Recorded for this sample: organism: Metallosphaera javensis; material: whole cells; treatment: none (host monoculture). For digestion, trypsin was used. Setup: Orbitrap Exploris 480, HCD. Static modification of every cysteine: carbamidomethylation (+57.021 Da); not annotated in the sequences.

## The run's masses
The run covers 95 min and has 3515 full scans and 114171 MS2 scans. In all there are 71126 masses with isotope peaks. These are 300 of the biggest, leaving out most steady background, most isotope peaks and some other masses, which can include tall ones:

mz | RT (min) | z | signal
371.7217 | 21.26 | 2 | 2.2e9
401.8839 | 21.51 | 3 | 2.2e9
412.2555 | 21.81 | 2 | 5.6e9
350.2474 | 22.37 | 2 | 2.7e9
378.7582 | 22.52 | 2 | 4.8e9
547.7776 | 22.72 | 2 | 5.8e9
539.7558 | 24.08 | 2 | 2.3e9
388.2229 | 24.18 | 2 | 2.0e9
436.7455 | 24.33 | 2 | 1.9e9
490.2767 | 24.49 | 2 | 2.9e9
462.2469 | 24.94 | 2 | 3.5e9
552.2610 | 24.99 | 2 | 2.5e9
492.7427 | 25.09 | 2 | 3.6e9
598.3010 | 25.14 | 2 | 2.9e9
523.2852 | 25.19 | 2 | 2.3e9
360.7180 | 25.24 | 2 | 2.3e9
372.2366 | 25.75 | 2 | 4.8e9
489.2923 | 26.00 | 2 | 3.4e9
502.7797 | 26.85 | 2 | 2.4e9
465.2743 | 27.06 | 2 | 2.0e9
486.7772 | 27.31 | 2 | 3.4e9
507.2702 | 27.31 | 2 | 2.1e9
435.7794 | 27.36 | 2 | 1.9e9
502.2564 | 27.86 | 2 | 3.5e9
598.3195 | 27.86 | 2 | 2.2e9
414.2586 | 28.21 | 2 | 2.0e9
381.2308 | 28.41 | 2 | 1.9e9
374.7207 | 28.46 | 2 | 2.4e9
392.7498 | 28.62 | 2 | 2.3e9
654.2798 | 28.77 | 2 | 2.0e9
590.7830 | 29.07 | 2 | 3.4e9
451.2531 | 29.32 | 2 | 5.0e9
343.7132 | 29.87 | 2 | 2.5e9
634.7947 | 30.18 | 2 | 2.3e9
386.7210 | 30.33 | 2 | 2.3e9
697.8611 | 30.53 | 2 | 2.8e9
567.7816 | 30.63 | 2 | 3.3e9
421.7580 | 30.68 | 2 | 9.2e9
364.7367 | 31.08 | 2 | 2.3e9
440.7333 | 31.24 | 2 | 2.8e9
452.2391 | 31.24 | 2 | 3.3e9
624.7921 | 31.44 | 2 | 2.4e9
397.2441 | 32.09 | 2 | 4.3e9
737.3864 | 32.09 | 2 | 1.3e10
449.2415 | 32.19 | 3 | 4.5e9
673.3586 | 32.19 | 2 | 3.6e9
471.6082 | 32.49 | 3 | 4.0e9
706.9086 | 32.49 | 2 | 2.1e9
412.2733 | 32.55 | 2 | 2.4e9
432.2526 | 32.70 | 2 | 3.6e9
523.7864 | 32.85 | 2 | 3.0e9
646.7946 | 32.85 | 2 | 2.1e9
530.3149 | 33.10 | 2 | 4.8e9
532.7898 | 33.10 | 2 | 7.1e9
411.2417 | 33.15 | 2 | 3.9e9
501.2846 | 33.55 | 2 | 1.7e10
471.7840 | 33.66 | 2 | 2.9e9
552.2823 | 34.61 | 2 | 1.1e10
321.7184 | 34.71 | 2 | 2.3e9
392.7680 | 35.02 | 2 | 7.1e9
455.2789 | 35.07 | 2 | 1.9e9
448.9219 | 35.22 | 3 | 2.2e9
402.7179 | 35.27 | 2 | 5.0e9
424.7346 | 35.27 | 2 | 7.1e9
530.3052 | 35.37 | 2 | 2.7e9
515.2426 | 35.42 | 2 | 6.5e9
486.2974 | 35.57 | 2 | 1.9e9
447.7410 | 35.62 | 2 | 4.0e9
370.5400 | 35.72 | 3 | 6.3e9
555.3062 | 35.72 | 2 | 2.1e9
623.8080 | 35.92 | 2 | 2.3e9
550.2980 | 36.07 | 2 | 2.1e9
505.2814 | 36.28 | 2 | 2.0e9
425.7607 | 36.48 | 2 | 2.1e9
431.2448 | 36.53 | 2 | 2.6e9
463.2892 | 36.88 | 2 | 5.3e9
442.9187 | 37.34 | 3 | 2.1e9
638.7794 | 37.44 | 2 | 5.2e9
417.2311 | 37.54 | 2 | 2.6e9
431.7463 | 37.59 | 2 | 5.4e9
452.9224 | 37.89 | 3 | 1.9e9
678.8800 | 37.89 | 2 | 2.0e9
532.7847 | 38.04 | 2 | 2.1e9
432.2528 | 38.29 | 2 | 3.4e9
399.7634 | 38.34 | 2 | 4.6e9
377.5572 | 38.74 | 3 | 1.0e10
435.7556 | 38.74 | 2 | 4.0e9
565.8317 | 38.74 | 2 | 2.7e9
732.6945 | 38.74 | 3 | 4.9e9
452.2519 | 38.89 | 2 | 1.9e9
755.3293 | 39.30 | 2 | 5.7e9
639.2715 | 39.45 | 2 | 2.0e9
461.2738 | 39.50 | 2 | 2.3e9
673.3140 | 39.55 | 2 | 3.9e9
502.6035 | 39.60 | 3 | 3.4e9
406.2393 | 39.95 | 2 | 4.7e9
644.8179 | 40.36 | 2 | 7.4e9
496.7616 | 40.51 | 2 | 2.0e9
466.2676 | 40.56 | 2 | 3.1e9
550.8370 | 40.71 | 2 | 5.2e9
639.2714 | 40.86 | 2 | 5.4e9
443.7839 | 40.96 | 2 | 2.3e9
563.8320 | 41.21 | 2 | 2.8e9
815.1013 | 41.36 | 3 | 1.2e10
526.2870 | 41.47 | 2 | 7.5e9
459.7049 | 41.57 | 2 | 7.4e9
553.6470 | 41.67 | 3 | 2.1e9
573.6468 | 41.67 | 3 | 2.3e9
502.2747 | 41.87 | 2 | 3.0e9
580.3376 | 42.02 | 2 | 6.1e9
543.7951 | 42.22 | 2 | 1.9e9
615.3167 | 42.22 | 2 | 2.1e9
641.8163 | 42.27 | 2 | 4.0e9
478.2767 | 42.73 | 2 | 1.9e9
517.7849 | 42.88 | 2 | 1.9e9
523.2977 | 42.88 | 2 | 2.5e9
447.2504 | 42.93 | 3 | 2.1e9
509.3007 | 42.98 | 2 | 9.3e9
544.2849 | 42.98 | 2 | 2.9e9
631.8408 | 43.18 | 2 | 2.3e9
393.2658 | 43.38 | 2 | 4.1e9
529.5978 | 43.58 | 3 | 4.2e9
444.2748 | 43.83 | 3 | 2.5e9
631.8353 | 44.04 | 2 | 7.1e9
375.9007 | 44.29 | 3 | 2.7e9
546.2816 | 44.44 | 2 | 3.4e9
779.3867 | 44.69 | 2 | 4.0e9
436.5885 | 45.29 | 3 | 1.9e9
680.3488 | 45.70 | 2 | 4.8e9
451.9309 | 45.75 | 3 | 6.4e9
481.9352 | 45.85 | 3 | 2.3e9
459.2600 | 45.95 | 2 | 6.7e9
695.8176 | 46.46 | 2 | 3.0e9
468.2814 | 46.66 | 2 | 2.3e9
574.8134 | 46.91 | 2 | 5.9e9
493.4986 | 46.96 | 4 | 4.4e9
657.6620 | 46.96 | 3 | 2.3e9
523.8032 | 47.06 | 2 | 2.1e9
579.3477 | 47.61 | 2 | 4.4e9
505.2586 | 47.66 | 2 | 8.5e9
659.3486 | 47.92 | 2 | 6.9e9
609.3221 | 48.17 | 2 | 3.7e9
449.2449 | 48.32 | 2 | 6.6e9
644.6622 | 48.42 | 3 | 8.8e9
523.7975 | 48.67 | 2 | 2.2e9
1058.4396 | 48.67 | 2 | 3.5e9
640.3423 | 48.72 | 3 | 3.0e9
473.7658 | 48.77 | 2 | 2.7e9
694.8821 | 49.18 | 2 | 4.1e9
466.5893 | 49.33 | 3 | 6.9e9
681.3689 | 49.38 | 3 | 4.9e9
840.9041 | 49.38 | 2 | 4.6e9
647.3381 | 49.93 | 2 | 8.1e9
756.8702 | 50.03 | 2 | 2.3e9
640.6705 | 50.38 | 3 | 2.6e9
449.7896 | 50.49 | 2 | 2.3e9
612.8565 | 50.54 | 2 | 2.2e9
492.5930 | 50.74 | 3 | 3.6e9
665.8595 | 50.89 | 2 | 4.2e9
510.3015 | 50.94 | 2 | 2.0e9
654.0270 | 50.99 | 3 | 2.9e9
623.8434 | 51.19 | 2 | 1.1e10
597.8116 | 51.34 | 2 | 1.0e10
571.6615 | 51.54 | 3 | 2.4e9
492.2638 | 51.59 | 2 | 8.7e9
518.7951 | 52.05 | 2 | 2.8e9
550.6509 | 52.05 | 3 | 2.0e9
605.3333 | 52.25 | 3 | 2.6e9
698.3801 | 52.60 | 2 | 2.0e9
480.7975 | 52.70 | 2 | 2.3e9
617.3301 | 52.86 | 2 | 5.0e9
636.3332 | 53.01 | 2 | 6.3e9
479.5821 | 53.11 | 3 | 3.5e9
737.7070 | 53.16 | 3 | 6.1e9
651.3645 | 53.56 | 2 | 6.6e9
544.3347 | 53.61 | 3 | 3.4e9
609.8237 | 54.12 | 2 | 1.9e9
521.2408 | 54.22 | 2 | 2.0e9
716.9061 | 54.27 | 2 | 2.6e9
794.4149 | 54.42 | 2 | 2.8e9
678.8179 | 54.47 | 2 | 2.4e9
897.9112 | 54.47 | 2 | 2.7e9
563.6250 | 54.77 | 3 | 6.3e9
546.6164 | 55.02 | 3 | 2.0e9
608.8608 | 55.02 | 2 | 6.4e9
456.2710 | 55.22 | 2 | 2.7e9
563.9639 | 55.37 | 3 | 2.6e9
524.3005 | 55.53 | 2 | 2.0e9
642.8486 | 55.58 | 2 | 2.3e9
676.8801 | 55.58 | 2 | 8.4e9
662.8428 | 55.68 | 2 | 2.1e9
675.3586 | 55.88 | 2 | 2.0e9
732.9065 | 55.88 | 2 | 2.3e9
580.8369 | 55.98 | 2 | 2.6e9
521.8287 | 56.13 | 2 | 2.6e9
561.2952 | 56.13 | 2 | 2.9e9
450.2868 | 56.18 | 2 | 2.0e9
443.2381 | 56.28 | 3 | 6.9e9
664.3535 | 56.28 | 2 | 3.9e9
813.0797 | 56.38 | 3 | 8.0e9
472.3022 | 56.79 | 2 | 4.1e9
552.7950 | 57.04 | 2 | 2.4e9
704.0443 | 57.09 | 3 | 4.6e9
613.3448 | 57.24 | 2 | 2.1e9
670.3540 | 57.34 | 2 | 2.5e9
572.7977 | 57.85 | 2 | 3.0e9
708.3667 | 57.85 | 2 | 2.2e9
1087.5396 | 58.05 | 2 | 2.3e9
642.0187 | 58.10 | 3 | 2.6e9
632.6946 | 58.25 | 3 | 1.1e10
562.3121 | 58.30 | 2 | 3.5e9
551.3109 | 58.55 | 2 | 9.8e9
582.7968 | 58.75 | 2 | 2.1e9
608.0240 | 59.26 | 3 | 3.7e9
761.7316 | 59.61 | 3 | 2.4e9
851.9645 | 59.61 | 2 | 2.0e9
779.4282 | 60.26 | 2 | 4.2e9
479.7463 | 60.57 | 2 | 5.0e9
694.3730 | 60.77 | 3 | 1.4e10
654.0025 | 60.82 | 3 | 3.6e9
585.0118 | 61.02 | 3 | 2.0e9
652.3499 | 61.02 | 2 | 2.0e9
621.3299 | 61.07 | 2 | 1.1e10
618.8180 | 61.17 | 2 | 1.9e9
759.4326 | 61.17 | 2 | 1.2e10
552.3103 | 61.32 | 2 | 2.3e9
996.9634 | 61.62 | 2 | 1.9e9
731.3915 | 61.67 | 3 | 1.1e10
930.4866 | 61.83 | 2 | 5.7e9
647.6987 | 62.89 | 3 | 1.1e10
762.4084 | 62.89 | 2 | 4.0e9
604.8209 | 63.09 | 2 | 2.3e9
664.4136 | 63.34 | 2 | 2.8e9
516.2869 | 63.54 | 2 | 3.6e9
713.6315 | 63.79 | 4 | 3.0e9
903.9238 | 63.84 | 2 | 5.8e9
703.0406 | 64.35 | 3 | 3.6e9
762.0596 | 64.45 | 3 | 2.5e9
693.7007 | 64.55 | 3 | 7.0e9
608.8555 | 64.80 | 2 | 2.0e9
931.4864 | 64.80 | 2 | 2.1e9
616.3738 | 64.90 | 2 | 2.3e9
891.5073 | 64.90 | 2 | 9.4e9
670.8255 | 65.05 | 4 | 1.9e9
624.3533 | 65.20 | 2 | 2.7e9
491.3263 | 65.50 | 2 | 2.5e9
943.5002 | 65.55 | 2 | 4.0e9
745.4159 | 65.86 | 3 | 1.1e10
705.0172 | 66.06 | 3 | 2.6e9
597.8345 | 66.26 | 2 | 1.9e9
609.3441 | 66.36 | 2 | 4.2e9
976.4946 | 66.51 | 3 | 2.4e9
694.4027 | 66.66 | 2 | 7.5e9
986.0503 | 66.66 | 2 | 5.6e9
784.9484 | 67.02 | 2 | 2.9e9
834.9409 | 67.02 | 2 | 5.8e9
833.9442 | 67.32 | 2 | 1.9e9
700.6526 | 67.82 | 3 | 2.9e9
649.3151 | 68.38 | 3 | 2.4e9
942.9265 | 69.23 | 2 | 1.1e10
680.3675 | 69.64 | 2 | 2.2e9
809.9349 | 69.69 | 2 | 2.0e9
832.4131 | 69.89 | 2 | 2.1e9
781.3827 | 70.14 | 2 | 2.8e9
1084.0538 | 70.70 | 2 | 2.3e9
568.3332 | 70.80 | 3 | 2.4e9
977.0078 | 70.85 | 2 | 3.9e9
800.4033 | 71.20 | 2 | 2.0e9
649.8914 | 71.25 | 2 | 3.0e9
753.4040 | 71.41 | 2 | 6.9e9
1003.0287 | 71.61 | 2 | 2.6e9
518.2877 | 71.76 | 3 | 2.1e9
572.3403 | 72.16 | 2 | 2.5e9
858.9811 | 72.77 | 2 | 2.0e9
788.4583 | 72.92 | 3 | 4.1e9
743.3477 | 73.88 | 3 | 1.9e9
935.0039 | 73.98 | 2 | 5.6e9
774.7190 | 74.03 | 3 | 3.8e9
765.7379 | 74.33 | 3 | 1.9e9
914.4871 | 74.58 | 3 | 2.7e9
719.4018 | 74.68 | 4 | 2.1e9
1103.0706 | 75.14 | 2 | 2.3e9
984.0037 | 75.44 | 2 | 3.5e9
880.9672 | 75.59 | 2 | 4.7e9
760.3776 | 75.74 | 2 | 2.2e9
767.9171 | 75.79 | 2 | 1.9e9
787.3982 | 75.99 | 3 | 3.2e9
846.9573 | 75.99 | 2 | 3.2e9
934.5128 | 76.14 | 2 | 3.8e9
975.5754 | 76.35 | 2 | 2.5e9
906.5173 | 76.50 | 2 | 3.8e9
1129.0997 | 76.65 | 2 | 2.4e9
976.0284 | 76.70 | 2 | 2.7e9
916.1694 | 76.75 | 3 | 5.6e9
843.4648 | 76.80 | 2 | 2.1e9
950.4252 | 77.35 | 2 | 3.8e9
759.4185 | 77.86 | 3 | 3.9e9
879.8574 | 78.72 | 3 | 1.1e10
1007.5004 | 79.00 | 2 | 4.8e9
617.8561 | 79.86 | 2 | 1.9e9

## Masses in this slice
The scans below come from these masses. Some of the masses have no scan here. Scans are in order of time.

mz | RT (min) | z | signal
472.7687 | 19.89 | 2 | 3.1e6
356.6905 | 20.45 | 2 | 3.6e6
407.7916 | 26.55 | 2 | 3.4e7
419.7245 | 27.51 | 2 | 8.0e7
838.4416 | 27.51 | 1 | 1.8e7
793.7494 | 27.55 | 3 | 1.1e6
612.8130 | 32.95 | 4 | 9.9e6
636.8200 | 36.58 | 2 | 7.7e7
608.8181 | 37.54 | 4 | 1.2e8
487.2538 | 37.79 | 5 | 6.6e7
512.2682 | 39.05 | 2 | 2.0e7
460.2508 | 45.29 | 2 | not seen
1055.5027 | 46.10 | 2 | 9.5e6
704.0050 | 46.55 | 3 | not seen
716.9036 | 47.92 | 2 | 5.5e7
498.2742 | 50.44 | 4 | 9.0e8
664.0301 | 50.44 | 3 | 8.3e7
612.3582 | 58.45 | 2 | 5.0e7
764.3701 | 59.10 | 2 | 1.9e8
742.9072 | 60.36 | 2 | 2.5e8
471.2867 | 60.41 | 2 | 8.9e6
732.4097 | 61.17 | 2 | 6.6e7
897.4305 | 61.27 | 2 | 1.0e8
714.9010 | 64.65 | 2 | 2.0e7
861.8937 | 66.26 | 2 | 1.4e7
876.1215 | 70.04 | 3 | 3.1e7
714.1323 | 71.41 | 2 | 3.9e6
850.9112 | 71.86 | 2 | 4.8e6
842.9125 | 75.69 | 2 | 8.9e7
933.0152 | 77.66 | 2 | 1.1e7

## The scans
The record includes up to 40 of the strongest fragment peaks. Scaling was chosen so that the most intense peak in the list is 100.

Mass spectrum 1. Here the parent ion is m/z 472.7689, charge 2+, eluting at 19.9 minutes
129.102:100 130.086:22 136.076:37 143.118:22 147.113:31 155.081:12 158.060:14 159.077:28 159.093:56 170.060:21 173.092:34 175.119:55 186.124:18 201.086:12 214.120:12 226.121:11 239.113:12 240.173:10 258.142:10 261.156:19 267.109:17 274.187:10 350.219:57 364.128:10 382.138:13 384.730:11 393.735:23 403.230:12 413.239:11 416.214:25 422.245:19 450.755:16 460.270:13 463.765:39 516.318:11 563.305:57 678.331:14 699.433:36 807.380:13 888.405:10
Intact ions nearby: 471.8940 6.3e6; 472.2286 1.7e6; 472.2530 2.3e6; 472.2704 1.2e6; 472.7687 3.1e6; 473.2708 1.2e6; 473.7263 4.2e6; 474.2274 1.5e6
Best match: TGSPK[Methyl]WVR - 0.90
Fragment annotation:
- 175.119: y1
- 274.187: y2
- 460.270: y3
- 699.433: y5
- 350.219: y5²⁺
- 393.735: y6²⁺
- 422.245: y7²⁺
- 159.077: b2
- 384.730: y6-H2O²⁺
- 413.239: y7-H2O²⁺
- 463.765: parent-H2O²⁺
- 159.093: immonium W

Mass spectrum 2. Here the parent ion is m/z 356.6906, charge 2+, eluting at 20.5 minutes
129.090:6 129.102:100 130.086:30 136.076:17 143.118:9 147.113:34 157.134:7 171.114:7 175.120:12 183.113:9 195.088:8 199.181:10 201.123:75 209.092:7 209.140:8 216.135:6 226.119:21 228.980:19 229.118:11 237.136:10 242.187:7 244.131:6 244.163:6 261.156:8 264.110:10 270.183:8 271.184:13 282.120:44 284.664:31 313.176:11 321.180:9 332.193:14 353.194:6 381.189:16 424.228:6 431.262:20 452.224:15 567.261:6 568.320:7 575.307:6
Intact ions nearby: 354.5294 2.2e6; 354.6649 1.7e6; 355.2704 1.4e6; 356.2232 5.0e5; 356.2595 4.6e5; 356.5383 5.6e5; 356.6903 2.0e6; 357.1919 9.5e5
Best match: SGHVANK - 0.99
Fragment annotation:
- 147.113: y1
- 261.156: y2
- 332.193: y3
- 431.262: y4
- 216.135: y4²⁺
- 568.320: y5
- 284.664: y5²⁺
- 313.176: y6²⁺
- 282.120: b3
- 381.189: b4
- 452.224: b5
- 129.102: y1-H2O
- 130.086: y1-NH3
- 244.131: y2-NH3
- 264.110: b3-H2O
- 353.194: a4
- 424.228: a5

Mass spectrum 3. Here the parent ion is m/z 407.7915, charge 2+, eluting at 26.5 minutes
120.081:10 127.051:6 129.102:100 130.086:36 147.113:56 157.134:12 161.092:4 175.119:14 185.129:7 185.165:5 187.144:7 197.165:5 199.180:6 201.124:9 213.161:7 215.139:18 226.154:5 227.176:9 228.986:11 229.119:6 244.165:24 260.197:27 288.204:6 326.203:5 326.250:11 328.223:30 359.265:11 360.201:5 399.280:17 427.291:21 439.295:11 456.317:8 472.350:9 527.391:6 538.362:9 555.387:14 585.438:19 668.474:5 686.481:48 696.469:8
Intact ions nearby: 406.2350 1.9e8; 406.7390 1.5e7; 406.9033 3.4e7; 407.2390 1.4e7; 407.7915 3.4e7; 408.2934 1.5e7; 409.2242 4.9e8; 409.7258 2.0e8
Best match: KTLLVIK - 0.80; or KTILVIK - 0.20
Leucine and isoleucine cannot be told apart here.
Fragment annotation, taking the likeliest candidate:
- 147.113: y1
- 260.197: y2
- 359.265: y3
- 472.350: y4
- 585.438: y5
- 686.481: y6
- 456.317: b4
- 555.387: b5
- 668.474: b6
- 129.102: y1-H2O
- 130.086: y1-NH3
- 439.295: b4-NH3
- 538.362: b5-NH3
- 527.391: a5
- 399.280: parent-NH3²⁺
- 185.165: internal LV-CO
- 187.144: internal TL-CO
- 199.180: internal LL-CO
- 213.161: internal LV
- 215.139: internal TL
- 227.176: internal LL
- 328.223: internal TLL
- 427.291: internal TLLV

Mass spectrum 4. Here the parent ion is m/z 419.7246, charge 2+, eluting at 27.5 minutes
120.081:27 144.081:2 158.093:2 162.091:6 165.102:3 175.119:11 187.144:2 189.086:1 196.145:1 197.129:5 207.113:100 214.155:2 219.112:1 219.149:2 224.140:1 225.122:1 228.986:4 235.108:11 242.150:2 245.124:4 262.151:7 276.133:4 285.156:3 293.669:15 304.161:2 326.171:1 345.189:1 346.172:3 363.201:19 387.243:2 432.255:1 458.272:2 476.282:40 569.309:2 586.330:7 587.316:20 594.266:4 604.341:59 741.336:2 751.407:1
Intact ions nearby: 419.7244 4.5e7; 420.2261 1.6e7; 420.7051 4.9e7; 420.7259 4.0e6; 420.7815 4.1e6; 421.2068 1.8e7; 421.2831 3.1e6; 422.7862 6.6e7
Best match: SFQLTSR - 0.99
Fragment annotation:
- 175.119: y1
- 262.151: y2
- 363.201: y3
- 476.282: y4
- 604.341: y5
- 751.407: y6
- 235.108: b2
- 158.093: y1-NH3
- 245.124: y2-NH3
- 345.189: y3-H2O
- 346.172: y3-NH3
- 458.272: y4-H2O
- 586.330: y5-H2O
- 587.316: y5-NH3
- 293.669: y5-H2O²⁺
- 207.113: a2
- 189.086: internal TS
- 214.155: internal QL-CO
- 242.150: internal QL
- 276.133: internal FQ
- 120.081: immonium F

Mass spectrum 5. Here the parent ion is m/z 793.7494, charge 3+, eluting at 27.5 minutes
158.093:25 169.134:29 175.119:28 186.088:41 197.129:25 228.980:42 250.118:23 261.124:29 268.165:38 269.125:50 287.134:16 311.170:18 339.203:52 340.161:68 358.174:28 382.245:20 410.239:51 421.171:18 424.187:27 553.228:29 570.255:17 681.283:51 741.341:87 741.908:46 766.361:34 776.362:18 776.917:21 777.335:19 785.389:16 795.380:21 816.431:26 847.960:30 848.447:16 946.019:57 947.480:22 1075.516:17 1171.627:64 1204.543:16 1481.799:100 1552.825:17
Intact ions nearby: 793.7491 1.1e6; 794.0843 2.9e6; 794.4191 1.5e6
Best match: NATAMPVAAAPAAAPAQEAK[Methyl]KEEK - 0.10; or NATAMPVAAAPAAAPAQEAKK[Methyl]EEK - 0.10
Too few site-determining ions to place the modification firmly.
Fragment annotation, taking the likeliest candidate:
- 1171.627: y10
- 1481.799: y14
- 1552.825: y15
- 776.917: y15²⁺
- 847.960: y17²⁺
- 946.019: y19²⁺
- 186.088: b2
- 287.134: b3
- 358.174: b4
- 269.125: b3-H2O
- 340.161: b4-H2O
- 158.093: a2
- 268.165: internal PVA
- 311.170: internal AAAP
- 339.203: internal PVAA
- 410.239: internal PVAAA

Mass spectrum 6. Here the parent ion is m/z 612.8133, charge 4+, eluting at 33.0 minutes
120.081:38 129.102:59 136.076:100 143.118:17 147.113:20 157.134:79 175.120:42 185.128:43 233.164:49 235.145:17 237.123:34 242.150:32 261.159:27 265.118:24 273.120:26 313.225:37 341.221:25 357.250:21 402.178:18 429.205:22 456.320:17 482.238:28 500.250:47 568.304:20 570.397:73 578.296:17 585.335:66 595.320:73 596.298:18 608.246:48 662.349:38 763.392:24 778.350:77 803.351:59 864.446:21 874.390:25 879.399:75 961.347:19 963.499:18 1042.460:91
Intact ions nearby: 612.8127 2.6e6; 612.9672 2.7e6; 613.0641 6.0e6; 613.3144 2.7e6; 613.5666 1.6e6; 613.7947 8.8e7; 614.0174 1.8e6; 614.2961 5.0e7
Best match: LFVHSTGHGVGIEVHESPAISM[Oxidation]K - 0.60
Fragment annotation:
- 147.113: y1
- 662.349: y6
- 261.159: b2
- 596.298: b17³⁺
- 129.102: y1-H2O
- 233.164: a2
- 120.081: immonium F

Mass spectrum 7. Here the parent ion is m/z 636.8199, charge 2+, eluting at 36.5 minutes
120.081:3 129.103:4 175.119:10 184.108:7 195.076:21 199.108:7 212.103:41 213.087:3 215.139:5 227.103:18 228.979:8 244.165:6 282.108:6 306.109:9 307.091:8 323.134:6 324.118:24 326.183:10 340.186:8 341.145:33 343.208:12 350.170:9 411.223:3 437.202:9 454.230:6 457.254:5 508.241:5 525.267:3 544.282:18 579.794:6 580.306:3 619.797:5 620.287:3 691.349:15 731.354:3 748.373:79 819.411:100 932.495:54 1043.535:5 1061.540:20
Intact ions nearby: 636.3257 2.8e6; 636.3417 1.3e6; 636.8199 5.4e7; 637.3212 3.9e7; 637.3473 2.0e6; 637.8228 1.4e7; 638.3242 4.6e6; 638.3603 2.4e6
Best match: NPELAGFSNPAR - 0.99
Fragment annotation:
- 175.119: y1
- 343.208: y3
- 457.254: y4
- 544.282: y5
- 691.349: y6
- 748.373: y7
- 819.411: y8
- 932.495: y9
- 1061.540: y10
- 579.794: y11²⁺
- 212.103: b2
- 341.145: b3
- 454.230: b4
- 525.267: b5
- 326.183: y3-NH3
- 731.354: y7-NH3
- 1043.535: y10-H2O
- 195.076: b2-NH3
- 323.134: b3-H2O
- 324.118: b3-NH3
- 437.202: b4-NH3
- 508.241: b5-NH3
- 184.108: a2
- 199.108: internal PE-CO
- 227.103: internal PE
- 340.186: internal PEL
- 411.223: internal PELA
- 120.081: immonium F

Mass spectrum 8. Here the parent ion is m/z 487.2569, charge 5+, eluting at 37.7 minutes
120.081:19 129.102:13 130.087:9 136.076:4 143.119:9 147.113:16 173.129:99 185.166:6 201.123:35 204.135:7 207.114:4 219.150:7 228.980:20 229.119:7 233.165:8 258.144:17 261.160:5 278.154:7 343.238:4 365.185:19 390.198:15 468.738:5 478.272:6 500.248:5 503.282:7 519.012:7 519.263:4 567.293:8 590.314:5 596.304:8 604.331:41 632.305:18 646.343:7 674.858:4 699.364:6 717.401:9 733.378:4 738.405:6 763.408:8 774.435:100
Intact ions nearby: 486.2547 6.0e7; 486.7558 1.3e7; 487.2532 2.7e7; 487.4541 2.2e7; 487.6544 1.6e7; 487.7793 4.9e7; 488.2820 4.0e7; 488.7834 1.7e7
Best match: LFVHSTGHGVGIEVHESPAISMK - 0.90
Fragment annotation:
- 147.113: y1
- 278.154: y2
- 365.185: y3
- 478.272: y4
- 500.248: y9²⁺
- 699.364: y13²⁺
- 261.160: b2
- 468.738: b9²⁺
- 567.293: b16³⁺
- 596.304: b17³⁺
- 129.102: y1-H2O
- 130.087: y1-NH3
- 233.165: a2
- 120.081: immonium F
Likely also present: SLGITIGEGK (2+, m/z 487.78): b2 201.123, y2 204.135, b3 258.144, y4 390.198, y5 503.282, y6 604.331, y8 774.435

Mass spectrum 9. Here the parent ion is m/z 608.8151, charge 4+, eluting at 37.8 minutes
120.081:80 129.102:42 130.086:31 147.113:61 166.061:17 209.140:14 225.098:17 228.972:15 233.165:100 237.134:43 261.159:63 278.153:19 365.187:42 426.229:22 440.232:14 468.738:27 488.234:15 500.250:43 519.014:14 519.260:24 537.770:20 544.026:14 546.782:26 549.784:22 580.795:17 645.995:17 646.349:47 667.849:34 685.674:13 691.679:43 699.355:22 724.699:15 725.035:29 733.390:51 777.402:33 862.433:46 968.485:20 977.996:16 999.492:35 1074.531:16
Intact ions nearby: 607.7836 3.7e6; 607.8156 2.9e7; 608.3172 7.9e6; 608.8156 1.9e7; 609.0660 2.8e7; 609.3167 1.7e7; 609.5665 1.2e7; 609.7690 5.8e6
Same neutral mass as scan 8, at another charge and at about the same time. Shared peaks include that scan's b2, b9²⁺, y1, y2, y3, y9²⁺ and y13²⁺.
Best match: LFVHSTGHGVGIEVHESPAISMK - 0.99
Fragment annotation:
- 147.113: y1
- 278.153: y2
- 365.187: y3
- 733.390: y7
- 862.433: y8
- 999.492: y9
- 500.250: y9²⁺
- 549.784: y10²⁺
- 699.355: y13²⁺
- 777.402: y15²⁺
- 968.485: y19²⁺
- 645.995: y19³⁺
- 691.679: y20³⁺
- 519.014: y20⁴⁺
- 724.699: y21³⁺
- 261.159: b2
- 440.232: b8²⁺
- 468.738: b9²⁺
- 546.782: b11²⁺
- 667.849: b13²⁺
- 977.996: b19²⁺
- 129.102: y1-H2O
- 130.086: y1-NH3
- 233.165: a2
- 209.140: internal VH-CO
- 225.098: internal HS
- 237.134: internal VH
- 120.081: immonium F
- 519.260: y20⁴⁺+i
- 725.035: y21³⁺+i

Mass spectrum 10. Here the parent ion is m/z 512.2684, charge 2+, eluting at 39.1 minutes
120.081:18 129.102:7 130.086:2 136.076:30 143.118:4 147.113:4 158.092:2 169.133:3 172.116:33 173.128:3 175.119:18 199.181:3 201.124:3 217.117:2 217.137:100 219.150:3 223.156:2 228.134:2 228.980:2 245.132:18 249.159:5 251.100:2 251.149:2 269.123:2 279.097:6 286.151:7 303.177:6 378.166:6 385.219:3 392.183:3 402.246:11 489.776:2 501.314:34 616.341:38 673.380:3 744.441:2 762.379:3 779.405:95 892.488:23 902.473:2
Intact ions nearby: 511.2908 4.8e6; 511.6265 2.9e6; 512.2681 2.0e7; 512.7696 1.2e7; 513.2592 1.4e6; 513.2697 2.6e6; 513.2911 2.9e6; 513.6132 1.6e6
Best match: MLYDVVQR - 0.99
Fragment annotation:
- 175.119: y1
- 303.177: y2
- 402.246: y3
- 501.314: y4
- 616.341: y5
- 779.405: y6
- 892.488: y7
- 245.132: b2
- 158.092: y1-NH3
- 286.151: y2-NH3
- 385.219: y3-NH3
- 762.379: y6-NH3
- 217.137: a2
- 228.134: internal VQ
- 251.100: internal YD-CO
- 279.097: internal YD
- 378.166: internal YDV
- 392.183: internal LYD
- 136.076: immonium Y

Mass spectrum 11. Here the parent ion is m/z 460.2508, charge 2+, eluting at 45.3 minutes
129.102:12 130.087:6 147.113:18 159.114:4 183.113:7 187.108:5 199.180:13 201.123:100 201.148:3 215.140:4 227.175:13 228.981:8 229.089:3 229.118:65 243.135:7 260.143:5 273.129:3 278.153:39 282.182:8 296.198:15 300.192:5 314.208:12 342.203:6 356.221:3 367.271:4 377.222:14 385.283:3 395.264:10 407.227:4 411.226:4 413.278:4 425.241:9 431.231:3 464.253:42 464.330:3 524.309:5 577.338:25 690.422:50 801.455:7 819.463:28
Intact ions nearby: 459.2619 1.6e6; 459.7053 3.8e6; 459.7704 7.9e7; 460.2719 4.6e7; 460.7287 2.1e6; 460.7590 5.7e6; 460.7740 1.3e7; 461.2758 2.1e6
Best match: no reliable match

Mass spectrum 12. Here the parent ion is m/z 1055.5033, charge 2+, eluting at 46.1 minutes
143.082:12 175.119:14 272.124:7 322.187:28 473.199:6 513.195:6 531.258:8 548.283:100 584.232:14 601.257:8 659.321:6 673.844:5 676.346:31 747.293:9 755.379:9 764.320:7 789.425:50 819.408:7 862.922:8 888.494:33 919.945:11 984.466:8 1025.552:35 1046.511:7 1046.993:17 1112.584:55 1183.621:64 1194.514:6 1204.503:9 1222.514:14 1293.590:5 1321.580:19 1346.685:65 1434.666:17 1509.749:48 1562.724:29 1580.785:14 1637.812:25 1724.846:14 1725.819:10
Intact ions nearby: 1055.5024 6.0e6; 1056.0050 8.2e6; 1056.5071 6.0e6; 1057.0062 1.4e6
Best match: AAENSGAYYASHVLQPEFR - 0.99
Fragment annotation:
- 175.119: y1
- 322.187: y2
- 548.283: y4
- 676.346: y5
- 789.425: y6
- 888.494: y7
- 1025.552: y8
- 1112.584: y9
- 1183.621: y10
- 1346.685: y11
- 673.844: y11²⁺
- 1509.749: y12
- 755.379: y12²⁺
- 1580.785: y13
- 1637.812: y14
- 819.408: y14²⁺
- 1724.846: y15
- 862.922: y15²⁺
- 919.945: y16²⁺
- 984.466: y17²⁺
- 143.082: b2
- 272.124: b3
- 473.199: b5
- 601.257: b7
- 764.320: b8
- 1222.514: b12
- 1321.580: b13
- 1434.666: b14
- 1562.724: b15
- 531.258: y4-NH3
- 659.321: y5-NH3
- 513.195: b6-NH3
- 584.232: b7-NH3
- 747.293: b8-NH3
- 1204.503: b12-H2O
- 1194.514: a12
- 1293.590: a13
- 1046.993: parent-NH3²⁺

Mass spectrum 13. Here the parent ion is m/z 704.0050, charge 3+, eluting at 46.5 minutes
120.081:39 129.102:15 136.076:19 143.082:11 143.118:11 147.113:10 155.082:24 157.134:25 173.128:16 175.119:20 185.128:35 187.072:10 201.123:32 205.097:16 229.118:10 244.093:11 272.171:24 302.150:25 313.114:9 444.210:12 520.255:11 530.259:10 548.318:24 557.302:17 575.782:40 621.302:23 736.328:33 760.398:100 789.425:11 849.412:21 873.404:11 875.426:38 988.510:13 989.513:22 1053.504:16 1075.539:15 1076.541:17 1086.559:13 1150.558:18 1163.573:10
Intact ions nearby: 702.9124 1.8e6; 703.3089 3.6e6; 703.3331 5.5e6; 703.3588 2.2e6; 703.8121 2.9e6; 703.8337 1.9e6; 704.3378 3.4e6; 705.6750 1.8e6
Same neutral mass as scan 12, at another charge and at about the same time. Recurring here: scan 12's b2, y1 and y6.
Best match: AAENSGAYYASHVLQPEFR - 0.60
Fragment annotation:
- 175.119: y1
- 789.425: y6
- 143.082: b2
- 120.081: immonium F
- 136.076: immonium Y

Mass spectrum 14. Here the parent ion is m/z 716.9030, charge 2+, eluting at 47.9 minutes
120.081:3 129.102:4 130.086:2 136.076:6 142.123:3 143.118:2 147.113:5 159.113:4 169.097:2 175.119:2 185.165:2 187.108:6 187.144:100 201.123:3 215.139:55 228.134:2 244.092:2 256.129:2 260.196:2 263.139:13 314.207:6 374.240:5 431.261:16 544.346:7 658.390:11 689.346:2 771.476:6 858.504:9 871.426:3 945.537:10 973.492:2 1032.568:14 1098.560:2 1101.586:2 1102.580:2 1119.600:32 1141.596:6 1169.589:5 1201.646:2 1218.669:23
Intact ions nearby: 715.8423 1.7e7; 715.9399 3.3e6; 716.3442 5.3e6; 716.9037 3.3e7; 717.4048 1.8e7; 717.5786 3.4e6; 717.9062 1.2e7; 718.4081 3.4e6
Best match: TVISSSSLNIGNIK - 0.99
Fragment annotation:
- 147.113: y1
- 260.196: y2
- 374.240: y3
- 431.261: y4
- 544.346: y5
- 658.390: y6
- 771.476: y7
- 858.504: y8
- 945.537: y9
- 1032.568: y10
- 1119.600: y11
- 201.123: b2
- 314.207: b3
- 129.102: y1-H2O
- 130.086: y1-NH3
- 1101.586: y11-H2O
- 1102.580: y11-NH3

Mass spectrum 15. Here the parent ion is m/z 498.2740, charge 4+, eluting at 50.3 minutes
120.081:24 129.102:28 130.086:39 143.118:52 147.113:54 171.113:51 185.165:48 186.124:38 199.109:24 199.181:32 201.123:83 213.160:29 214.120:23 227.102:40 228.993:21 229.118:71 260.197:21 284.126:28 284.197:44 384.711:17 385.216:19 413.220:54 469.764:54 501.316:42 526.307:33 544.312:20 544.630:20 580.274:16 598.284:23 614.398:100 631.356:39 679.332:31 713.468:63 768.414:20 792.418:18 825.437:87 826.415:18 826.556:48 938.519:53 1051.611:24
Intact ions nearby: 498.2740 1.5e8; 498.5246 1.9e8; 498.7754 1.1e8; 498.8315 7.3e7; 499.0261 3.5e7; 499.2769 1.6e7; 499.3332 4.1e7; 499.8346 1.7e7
Best match: IDIPEGTNVIIGHSHFIK - 0.99
Fragment annotation:
- 147.113: y1
- 260.197: y2
- 631.356: y5
- 768.414: y6
- 384.711: y6²⁺
- 825.437: y7
- 413.220: y7²⁺
- 938.519: y8
- 469.764: y8²⁺
- 1051.611: y9
- 526.307: y9²⁺
- 229.118: b2
- 792.418: b15²⁺
- 129.102: y1-H2O
- 130.086: y1-NH3
- 201.123: a2
- 143.118: internal IG-CO
- 171.113: internal IG
- 185.165: internal VI-CO
- 186.124: internal NV-CO
- 199.109: internal PE-CO
- 213.160: internal VI
- 214.120: internal NV
- 227.102: internal PE
- 284.126: internal PEG
- 284.197: internal IIG
- 598.284: internal PEGTNV
- 120.081: immonium F

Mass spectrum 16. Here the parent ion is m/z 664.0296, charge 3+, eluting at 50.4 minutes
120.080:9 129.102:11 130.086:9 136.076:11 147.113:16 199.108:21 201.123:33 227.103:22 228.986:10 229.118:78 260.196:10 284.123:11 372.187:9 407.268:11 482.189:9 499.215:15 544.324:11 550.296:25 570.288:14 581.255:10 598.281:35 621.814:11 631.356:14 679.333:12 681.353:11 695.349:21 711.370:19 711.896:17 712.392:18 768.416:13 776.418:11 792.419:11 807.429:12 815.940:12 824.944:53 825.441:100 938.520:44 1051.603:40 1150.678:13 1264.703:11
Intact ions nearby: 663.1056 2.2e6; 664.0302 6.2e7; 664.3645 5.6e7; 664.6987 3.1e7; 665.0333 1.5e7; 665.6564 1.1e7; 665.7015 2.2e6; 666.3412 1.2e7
The same neutral mass as scan 15, at another charge and at about the same time. The peaks in common include scan 15's b15²⁺, y1, y2, y5, y6, y7, y8 and y9.
Best match: IDIPEGTNVIIGHSHFIK - 0.99
Fragment annotation:
- 147.113: y1
- 260.196: y2
- 407.268: y3
- 544.324: y4
- 631.356: y5
- 768.416: y6
- 825.441: y7
- 938.520: y8
- 1051.603: y9
- 1150.678: y10
- 711.896: y13²⁺
- 776.418: y14²⁺
- 824.944: y15²⁺
- 550.296: y15³⁺
- 229.118: b2
- 792.419: b15²⁺
- 129.102: y1-H2O
- 130.086: y1-NH3
- 807.429: y7-H2O
- 815.940: y15-H2O²⁺
- 201.123: a2
- 199.108: internal PE-CO
- 227.103: internal PE
- 284.123: internal PEG
- 372.187: internal GTNV
- 499.215: internal PEGTN
- 598.281: internal PEGTNV
- 120.080: immonium F
- 712.392: y13²⁺+i

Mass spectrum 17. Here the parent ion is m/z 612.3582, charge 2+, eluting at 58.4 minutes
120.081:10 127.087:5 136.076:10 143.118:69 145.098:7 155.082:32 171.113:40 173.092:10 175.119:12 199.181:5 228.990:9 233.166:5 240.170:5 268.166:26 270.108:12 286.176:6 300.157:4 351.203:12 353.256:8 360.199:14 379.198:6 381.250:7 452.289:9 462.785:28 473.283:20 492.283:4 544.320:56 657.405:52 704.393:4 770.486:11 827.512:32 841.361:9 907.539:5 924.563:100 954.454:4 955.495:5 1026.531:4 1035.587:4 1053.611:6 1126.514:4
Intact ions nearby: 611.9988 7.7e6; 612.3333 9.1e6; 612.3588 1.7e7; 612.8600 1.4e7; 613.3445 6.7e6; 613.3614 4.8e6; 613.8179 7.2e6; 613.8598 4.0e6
Best match: GLEPGLLALANR - 0.99
Fragment annotation:
- 175.119: y1
- 360.199: y3
- 473.283: y4
- 544.320: y5
- 657.405: y6
- 770.486: y7
- 827.512: y8
- 924.563: y9
- 462.785: y9²⁺
- 1053.611: y10
- 171.113: b2
- 300.157: b3
- 907.539: y9-NH3
- 1035.587: y10-H2O
- 379.198: b4-H2O
- 143.118: a2
- 127.087: internal PG-CO
- 155.082: internal PG
- 268.166: internal PGL
- 381.250: internal PGLL
- 452.289: internal PGLLA

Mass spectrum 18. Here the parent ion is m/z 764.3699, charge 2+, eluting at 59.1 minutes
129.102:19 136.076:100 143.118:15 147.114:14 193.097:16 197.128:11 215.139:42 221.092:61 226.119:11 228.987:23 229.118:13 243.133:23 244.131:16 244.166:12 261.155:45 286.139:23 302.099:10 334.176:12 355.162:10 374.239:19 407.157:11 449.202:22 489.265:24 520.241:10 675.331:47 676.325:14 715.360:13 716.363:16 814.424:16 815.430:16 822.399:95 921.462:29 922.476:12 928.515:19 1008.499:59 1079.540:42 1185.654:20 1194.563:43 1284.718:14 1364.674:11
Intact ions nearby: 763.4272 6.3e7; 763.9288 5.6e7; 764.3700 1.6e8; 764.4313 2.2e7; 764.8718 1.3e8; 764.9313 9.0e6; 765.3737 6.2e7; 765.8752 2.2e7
Best match: YGLDASVFGEDINK - 0.99
Fragment annotation:
- 147.114: y1
- 261.155: y2
- 374.239: y3
- 489.265: y4
- 675.331: y6
- 822.399: y7
- 921.462: y8
- 1008.499: y9
- 1079.540: y10
- 1194.563: y11
- 1364.674: y13
- 221.092: b2
- 334.176: b3
- 449.202: b4
- 520.241: b5
- 129.102: y1-H2O
- 244.131: y2-NH3
- 193.097: a2
- 229.118: internal LD
- 286.139: internal GLD
- 302.099: internal GED
- 136.076: immonium Y

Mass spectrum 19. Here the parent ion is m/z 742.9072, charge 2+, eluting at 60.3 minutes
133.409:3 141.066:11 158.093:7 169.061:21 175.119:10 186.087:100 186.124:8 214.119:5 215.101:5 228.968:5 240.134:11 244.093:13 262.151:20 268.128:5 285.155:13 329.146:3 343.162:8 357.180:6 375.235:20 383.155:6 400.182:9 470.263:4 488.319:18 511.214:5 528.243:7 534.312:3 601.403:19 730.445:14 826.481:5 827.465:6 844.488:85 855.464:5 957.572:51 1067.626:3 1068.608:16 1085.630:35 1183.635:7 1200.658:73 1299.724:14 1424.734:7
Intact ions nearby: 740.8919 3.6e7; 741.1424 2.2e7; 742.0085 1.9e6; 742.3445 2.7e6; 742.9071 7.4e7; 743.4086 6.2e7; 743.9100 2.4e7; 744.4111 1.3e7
Best match: ANVDQINELLLSR - 0.99
Fragment annotation:
- 175.119: y1
- 262.151: y2
- 375.235: y3
- 488.319: y4
- 601.403: y5
- 730.445: y6
- 844.488: y7
- 957.572: y8
- 1085.630: y9
- 1200.658: y10
- 1299.724: y11
- 186.087: b2
- 285.155: b3
- 400.182: b4
- 528.243: b5
- 826.481: y7-H2O
- 827.465: y7-NH3
- 1067.626: y9-H2O
- 1068.608: y9-NH3
- 534.312: y9-H2O²⁺
- 1183.635: y10-NH3
- 169.061: b2-NH3
- 268.128: b3-NH3
- 383.155: b4-NH3
- 511.214: b5-NH3
- 158.093: a2
- 186.124: internal NV-CO
- 214.119: internal NV
- 215.101: internal VD
- 244.093: internal DQ
- 329.146: internal NVD
- 343.162: internal VDQ
- 470.263: internal INEL

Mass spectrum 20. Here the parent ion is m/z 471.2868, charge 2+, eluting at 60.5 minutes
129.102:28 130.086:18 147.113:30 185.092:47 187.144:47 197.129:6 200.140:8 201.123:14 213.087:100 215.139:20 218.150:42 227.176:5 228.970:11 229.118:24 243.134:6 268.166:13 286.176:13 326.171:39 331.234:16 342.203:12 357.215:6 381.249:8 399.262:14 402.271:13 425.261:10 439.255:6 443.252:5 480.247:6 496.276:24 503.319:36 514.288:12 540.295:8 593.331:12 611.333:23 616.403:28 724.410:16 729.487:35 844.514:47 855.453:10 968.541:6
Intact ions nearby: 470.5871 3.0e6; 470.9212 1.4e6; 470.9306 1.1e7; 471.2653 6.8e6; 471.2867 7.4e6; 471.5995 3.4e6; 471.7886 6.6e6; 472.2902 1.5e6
Best match: PDLLTAIAK - 0.99
Fragment annotation:
- 147.113: y1
- 218.150: y2
- 331.234: y3
- 402.271: y4
- 503.319: y5
- 616.403: y6
- 729.487: y7
- 844.514: y8
- 213.087: b2
- 326.171: b3
- 439.255: b4
- 129.102: y1-H2O
- 130.086: y1-NH3
- 200.140: y2-H2O
- 201.123: y2-NH3
- 593.331: b6-H2O
- 185.092: a2
- 187.144: internal LT-CO
- 197.129: internal LT-H2O
- 215.139: internal LT
- 227.176: internal LL
- 229.118: internal DL
- 268.166: internal LTA-H2O
- 286.176: internal LTA
- 342.203: internal DLL
- 357.215: internal TAIA
- 399.262: internal LLTA
- 443.252: internal DLLT

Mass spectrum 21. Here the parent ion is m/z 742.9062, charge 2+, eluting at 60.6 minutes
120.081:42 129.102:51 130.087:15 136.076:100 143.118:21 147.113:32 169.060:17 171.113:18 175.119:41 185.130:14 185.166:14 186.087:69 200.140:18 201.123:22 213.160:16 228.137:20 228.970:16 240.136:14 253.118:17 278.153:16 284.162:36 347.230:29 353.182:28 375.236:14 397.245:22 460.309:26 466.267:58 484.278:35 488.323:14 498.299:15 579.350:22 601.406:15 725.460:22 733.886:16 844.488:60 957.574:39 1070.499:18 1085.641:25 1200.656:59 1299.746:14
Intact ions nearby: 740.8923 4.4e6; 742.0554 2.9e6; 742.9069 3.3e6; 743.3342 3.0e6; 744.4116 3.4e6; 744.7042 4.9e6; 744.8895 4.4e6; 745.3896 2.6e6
Same precursor as scan 19 and at about the same time. The peaks in common include that scan's y3, y4, y5, y7, y8, y9, y10 and y11.
Best match: ANVDQINELLLSR - 0.99
Fragment annotation:
- 175.119: y1
- 375.236: y3
- 488.323: y4
- 601.406: y5
- 844.488: y7
- 957.574: y8
- 1085.641: y9
- 1200.656: y10
- 1299.746: y11
- 186.087: b2
- 169.060: b2-NH3

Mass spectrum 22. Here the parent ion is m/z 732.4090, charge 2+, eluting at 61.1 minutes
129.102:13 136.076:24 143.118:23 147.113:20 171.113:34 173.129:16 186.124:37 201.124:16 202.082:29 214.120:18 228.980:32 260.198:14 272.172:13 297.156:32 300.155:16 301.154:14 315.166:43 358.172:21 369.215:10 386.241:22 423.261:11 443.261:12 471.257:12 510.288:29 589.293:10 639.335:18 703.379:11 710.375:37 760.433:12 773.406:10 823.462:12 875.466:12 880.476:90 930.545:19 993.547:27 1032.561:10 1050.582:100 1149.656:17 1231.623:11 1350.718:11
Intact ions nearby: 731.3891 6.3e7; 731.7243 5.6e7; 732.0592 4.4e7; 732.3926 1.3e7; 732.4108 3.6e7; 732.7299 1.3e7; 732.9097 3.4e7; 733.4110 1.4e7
Best match: ISNVGIGIAESYLK - 0.99
Fragment annotation:
- 147.113: y1
- 260.198: y2
- 423.261: y3
- 510.288: y4
- 639.335: y5
- 710.375: y6
- 823.462: y7
- 880.476: y8
- 993.547: y9
- 1050.582: y10
- 1149.656: y11
- 1350.718: y13
- 201.124: b2
- 315.166: b3
- 471.257: b5
- 129.102: y1-H2O
- 1032.561: y10-H2O
- 297.156: b3-H2O
- 173.129: a2
- 443.261: a5
- 143.118: internal GI-CO
- 171.113: internal GI
- 186.124: internal NV-CO
- 202.082: internal SN
- 214.120: internal NV
- 358.172: internal SNVG
- 136.076: immonium Y

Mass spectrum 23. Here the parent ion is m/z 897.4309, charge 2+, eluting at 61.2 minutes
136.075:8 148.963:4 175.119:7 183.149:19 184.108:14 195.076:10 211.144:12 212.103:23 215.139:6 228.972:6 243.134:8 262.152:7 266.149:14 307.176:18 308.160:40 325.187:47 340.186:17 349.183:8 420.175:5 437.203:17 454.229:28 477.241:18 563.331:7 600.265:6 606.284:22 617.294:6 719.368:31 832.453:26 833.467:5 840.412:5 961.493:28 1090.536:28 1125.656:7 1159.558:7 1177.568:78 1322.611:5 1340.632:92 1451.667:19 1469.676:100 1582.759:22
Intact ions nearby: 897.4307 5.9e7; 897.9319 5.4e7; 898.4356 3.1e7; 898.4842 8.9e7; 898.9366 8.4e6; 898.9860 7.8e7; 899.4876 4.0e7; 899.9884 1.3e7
Best match: NPIEYSEEILEQSSR - 0.99
Fragment annotation:
- 175.119: y1
- 262.152: y2
- 349.183: y3
- 477.241: y4
- 606.284: y5
- 719.368: y6
- 832.453: y7
- 961.493: y8
- 1090.536: y9
- 1177.568: y10
- 1340.632: y11
- 1469.676: y12
- 1582.759: y13
- 840.412: y14²⁺
- 212.103: b2
- 325.187: b3
- 454.229: b4
- 617.294: b5
- 1159.558: y10-H2O
- 1322.611: y11-H2O
- 1451.667: y12-H2O
- 195.076: b2-NH3
- 307.176: b3-H2O
- 308.160: b3-NH3
- 437.203: b4-NH3
- 600.265: b5-NH3
- 184.108: a2
- 183.149: internal PI-CO
- 211.144: internal PI
- 215.139: internal IE-CO
- 243.134: internal IE
- 340.186: internal PIE
- 136.075: immonium Y

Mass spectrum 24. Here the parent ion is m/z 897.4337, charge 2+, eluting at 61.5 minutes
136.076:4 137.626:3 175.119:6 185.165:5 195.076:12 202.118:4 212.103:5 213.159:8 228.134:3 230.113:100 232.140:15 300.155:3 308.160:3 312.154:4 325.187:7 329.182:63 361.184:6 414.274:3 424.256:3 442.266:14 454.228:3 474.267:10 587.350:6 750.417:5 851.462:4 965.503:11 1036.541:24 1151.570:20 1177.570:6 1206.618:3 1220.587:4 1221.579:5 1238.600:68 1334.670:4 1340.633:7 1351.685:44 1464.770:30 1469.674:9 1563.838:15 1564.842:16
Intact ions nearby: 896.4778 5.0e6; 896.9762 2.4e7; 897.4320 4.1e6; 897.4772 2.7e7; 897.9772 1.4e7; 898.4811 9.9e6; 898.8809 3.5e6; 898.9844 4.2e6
Same precursor as scan 23 and at about the same time. Shared peaks include scan 23's b2, b3, b4, y1, y10, y11 and y12.
Best match: NPIEYSEEILEQSSR - 0.90
Fragment annotation:
- 175.119: y1
- 1177.570: y10
- 1340.633: y11
- 1469.674: y12
- 212.103: b2
- 325.187: b3
- 454.228: b4
- 195.076: b2-NH3
- 308.160: b3-NH3
- 136.076: immonium Y

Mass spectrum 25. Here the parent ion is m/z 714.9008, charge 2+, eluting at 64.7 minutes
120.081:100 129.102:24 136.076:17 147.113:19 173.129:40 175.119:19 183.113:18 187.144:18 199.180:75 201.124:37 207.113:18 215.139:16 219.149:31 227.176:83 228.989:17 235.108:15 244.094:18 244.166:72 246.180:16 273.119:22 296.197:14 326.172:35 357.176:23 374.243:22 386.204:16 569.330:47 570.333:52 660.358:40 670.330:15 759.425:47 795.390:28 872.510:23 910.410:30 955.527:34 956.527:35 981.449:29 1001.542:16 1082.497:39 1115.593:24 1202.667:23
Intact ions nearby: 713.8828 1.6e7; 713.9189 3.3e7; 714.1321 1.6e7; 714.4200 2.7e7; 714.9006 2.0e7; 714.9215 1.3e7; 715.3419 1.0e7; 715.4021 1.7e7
Best match: VTLNEIVGLEDVK - 0.99
Fragment annotation:
- 147.113: y1
- 246.180: y2
- 660.358: y6
- 759.425: y7
- 872.510: y8
- 1001.542: y9
- 1115.593: y10
- 201.124: b2
- 129.102: y1-H2O
- 183.113: b2-H2O
- 296.197: b3-H2O
- 173.129: a2
- 357.176: internal LNE

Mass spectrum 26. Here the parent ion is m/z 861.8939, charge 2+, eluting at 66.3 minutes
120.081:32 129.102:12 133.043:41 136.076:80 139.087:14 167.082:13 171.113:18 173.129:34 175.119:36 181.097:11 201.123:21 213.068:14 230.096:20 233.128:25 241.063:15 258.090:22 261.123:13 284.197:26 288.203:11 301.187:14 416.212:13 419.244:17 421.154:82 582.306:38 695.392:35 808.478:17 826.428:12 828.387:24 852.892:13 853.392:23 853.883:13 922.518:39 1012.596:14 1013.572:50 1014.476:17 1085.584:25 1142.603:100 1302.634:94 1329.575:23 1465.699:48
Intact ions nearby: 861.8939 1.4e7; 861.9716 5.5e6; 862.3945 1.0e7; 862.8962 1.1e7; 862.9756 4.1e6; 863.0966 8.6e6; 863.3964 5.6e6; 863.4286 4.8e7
Best match: CPYCGYNIIYMIR - 0.99
Fragment annotation:
- 175.119: y1
- 288.203: y2
- 419.244: y3
- 582.306: y4
- 695.392: y5
- 808.478: y6
- 922.518: y7
- 1085.584: y8
- 1142.603: y9
- 1302.634: y10
- 1465.699: y11
- 258.090: b2
- 421.154: b3
- 133.043: a1
- 230.096: a2
- 852.892: parent-H2O²⁺
- 233.128: internal PY-CO
- 261.123: internal PY
- 136.076: immonium Y
- 853.392: parent-H2O²⁺+i

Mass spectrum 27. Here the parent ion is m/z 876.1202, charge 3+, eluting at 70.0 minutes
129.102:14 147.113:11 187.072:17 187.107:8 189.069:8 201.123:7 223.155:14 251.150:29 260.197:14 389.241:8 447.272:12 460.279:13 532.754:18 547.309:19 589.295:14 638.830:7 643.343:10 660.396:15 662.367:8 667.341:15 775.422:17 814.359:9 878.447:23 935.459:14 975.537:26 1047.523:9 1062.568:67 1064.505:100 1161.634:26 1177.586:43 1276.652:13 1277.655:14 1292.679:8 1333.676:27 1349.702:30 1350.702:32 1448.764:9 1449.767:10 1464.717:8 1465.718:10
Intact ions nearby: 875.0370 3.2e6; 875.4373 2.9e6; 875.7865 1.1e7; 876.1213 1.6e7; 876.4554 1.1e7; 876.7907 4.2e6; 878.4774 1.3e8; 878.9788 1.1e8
Best match: HLPVTNSN[Deamidated]GEIVGMISVTDLSAELK via the M+1 peak - 0.90
Fragment annotation:
- 147.113: y1
- 260.197: y2
- 389.241: y3
- 460.279: y4
- 547.309: y5
- 660.396: y6
- 775.422: y7
- 975.537: y9
- 1062.568: y10
- 251.150: b2
- 447.272: b4
- 662.367: b6
- 129.102: y1-H2O
- 223.155: a2

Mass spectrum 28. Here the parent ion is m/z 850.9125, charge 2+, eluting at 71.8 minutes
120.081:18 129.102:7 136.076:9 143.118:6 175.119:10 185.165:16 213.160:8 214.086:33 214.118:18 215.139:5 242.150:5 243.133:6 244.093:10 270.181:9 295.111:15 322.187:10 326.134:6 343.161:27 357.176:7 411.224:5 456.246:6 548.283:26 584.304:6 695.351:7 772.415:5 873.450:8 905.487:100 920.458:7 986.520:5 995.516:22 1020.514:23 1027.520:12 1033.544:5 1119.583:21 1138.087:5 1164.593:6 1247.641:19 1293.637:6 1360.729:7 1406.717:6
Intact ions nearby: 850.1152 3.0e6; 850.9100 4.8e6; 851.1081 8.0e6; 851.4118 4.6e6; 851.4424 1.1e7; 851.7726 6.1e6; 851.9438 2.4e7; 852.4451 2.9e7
Best match: FM[Oxidation]IEMIDTLSEVEK - 0.90
Fragment annotation:
- 920.458: y8
- 1033.544: y9
- 1164.593: y10
- 1293.637: y11
- 1406.717: y12
- 295.111: b2
- 129.102: y1-H2O
- 695.351: y12-NH3²⁺
- 120.081: immonium F

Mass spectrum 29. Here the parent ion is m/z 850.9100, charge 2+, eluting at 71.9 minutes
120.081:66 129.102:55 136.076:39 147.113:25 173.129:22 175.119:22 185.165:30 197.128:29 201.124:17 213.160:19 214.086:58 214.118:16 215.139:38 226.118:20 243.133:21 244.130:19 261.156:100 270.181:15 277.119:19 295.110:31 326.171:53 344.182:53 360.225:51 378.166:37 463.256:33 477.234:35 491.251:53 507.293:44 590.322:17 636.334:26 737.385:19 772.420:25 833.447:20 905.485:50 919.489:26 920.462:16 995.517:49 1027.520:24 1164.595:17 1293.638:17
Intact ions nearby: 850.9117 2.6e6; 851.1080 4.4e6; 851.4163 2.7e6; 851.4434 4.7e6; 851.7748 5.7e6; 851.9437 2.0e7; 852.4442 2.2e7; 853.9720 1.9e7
Same precursor as scan 28 and at about the same time. Shared peaks include scan 28's b2, y8, y10 and y11.
Best match: FM[Oxidation]IEMIDTLSEVEK - 0.90
Fragment annotation:
- 147.113: y1
- 920.462: y8
- 1164.595: y10
- 1293.638: y11
- 295.110: b2
- 129.102: y1-H2O
- 120.081: immonium F

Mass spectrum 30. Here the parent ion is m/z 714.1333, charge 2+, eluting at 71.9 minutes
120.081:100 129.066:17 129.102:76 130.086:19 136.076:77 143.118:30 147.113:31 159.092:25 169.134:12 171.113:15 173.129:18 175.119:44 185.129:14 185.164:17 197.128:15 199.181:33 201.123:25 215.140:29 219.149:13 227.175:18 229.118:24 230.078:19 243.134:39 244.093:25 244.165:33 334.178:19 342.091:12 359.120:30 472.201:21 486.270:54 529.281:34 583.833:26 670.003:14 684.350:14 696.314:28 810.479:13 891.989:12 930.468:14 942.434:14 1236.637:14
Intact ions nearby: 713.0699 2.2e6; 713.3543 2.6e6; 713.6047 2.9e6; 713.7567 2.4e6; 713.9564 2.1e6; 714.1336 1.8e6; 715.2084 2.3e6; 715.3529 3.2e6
Best match: not identified

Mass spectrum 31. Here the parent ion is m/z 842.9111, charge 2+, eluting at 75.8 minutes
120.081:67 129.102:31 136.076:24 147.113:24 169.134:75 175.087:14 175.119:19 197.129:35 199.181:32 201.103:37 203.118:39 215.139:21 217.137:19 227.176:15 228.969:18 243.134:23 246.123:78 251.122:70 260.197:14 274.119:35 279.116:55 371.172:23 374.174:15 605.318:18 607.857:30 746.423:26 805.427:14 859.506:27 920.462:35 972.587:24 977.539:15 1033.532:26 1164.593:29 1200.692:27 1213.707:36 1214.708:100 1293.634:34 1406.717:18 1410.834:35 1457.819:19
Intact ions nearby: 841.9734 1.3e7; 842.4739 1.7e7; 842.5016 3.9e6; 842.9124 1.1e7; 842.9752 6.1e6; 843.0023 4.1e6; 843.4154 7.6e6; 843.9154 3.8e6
Relative to scan 29, this peptide measures about 16.00 Da lighter. Recurring here: that scan's y1, y8, y10 and y11. Shifted by that mass: scan 29's b2 to 279.116.
Best match: FMIEMIDTLSEVEK - 0.99
Fragment annotation:
- 147.113: y1
- 805.427: y7
- 920.462: y8
- 1033.532: y9
- 1164.593: y10
- 1293.634: y11
- 1406.717: y12
- 279.116: b2
- 129.102: y1-H2O
- 251.122: a2
- 374.174: internal MIE
- 120.081: immonium F

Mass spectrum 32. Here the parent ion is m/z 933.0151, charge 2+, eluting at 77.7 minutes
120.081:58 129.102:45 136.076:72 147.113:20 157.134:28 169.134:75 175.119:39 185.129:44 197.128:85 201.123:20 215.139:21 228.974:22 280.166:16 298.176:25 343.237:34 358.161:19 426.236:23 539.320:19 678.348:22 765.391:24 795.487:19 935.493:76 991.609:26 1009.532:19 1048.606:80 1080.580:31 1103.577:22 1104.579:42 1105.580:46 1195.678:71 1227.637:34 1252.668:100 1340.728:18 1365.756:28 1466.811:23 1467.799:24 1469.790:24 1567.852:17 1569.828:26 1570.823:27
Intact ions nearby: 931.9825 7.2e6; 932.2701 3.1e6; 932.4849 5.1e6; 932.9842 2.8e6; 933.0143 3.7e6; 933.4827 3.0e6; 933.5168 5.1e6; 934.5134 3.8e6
Best match: VPVTGALFAAFLGYDPVK - 0.99
Fragment annotation:
- 147.113: y1
- 343.237: y3
- 678.348: y6
- 1009.532: y9
- 1080.580: y10
- 1227.637: y11
- 1340.728: y12
- 1569.828: y15
- 197.128: b2
- 129.102: y1-H2O
- 169.134: a2
- 280.166: internal PVT-H2O
- 298.176: internal PVT
- 426.236: internal PVTGA
- 539.320: internal PVTGAL
- 120.081: immonium F
- 136.076: immonium Y
- 1570.823: y15+i

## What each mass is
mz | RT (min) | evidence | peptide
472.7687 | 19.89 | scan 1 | TGSPK[Methyl]WVR
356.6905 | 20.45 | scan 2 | SGHVANK
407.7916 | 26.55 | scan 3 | KTLLVIK (I or L uncertain)
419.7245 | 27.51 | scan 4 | SFQLTSR
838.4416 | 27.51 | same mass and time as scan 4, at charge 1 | SFQLTSR
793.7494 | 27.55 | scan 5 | NATAMPVAAAPAAAPAQEAK[Methyl]KEEK (only a guess)
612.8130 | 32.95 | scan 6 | LFVHSTGHGVGIEVHESPAISM[Oxidation]K (uncertain)
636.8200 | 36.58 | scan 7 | NPELAGFSNPAR
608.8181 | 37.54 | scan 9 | LFVHSTGHGVGIEVHESPAISMK
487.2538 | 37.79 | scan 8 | LFVHSTGHGVGIEVHESPAISMK
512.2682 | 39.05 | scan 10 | MLYDVVQR
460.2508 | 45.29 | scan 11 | unknown
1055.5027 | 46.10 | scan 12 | AAENSGAYYASHVLQPEFR
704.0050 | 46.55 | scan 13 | AAENSGAYYASHVLQPEFR (uncertain)
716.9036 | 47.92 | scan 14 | TVISSSSLNIGNIK
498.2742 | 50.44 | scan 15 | IDIPEGTNVIIGHSHFIK
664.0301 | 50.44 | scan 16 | IDIPEGTNVIIGHSHFIK
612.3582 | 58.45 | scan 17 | GLEPGLLALANR
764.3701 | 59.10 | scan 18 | YGLDASVFGEDINK
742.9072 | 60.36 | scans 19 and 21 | ANVDQINELLLSR
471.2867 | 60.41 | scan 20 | PDLLTAIAK
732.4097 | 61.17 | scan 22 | ISNVGIGIAESYLK
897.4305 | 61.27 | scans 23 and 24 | NPIEYSEEILEQSSR
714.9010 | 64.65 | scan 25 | VTLNEIVGLEDVK
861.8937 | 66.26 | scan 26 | CPYCGYNIIYMIR
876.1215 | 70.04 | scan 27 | HLPVTNSN[Deamidated]GEIVGMISVTDLSAELK via the M+1 peak
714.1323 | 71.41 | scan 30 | unknown
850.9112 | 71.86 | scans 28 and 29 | FM[Oxidation]IEMIDTLSEVEK
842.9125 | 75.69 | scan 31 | FMIEMIDTLSEVEK
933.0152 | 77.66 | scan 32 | VPVTGALFAAFLGYDPVK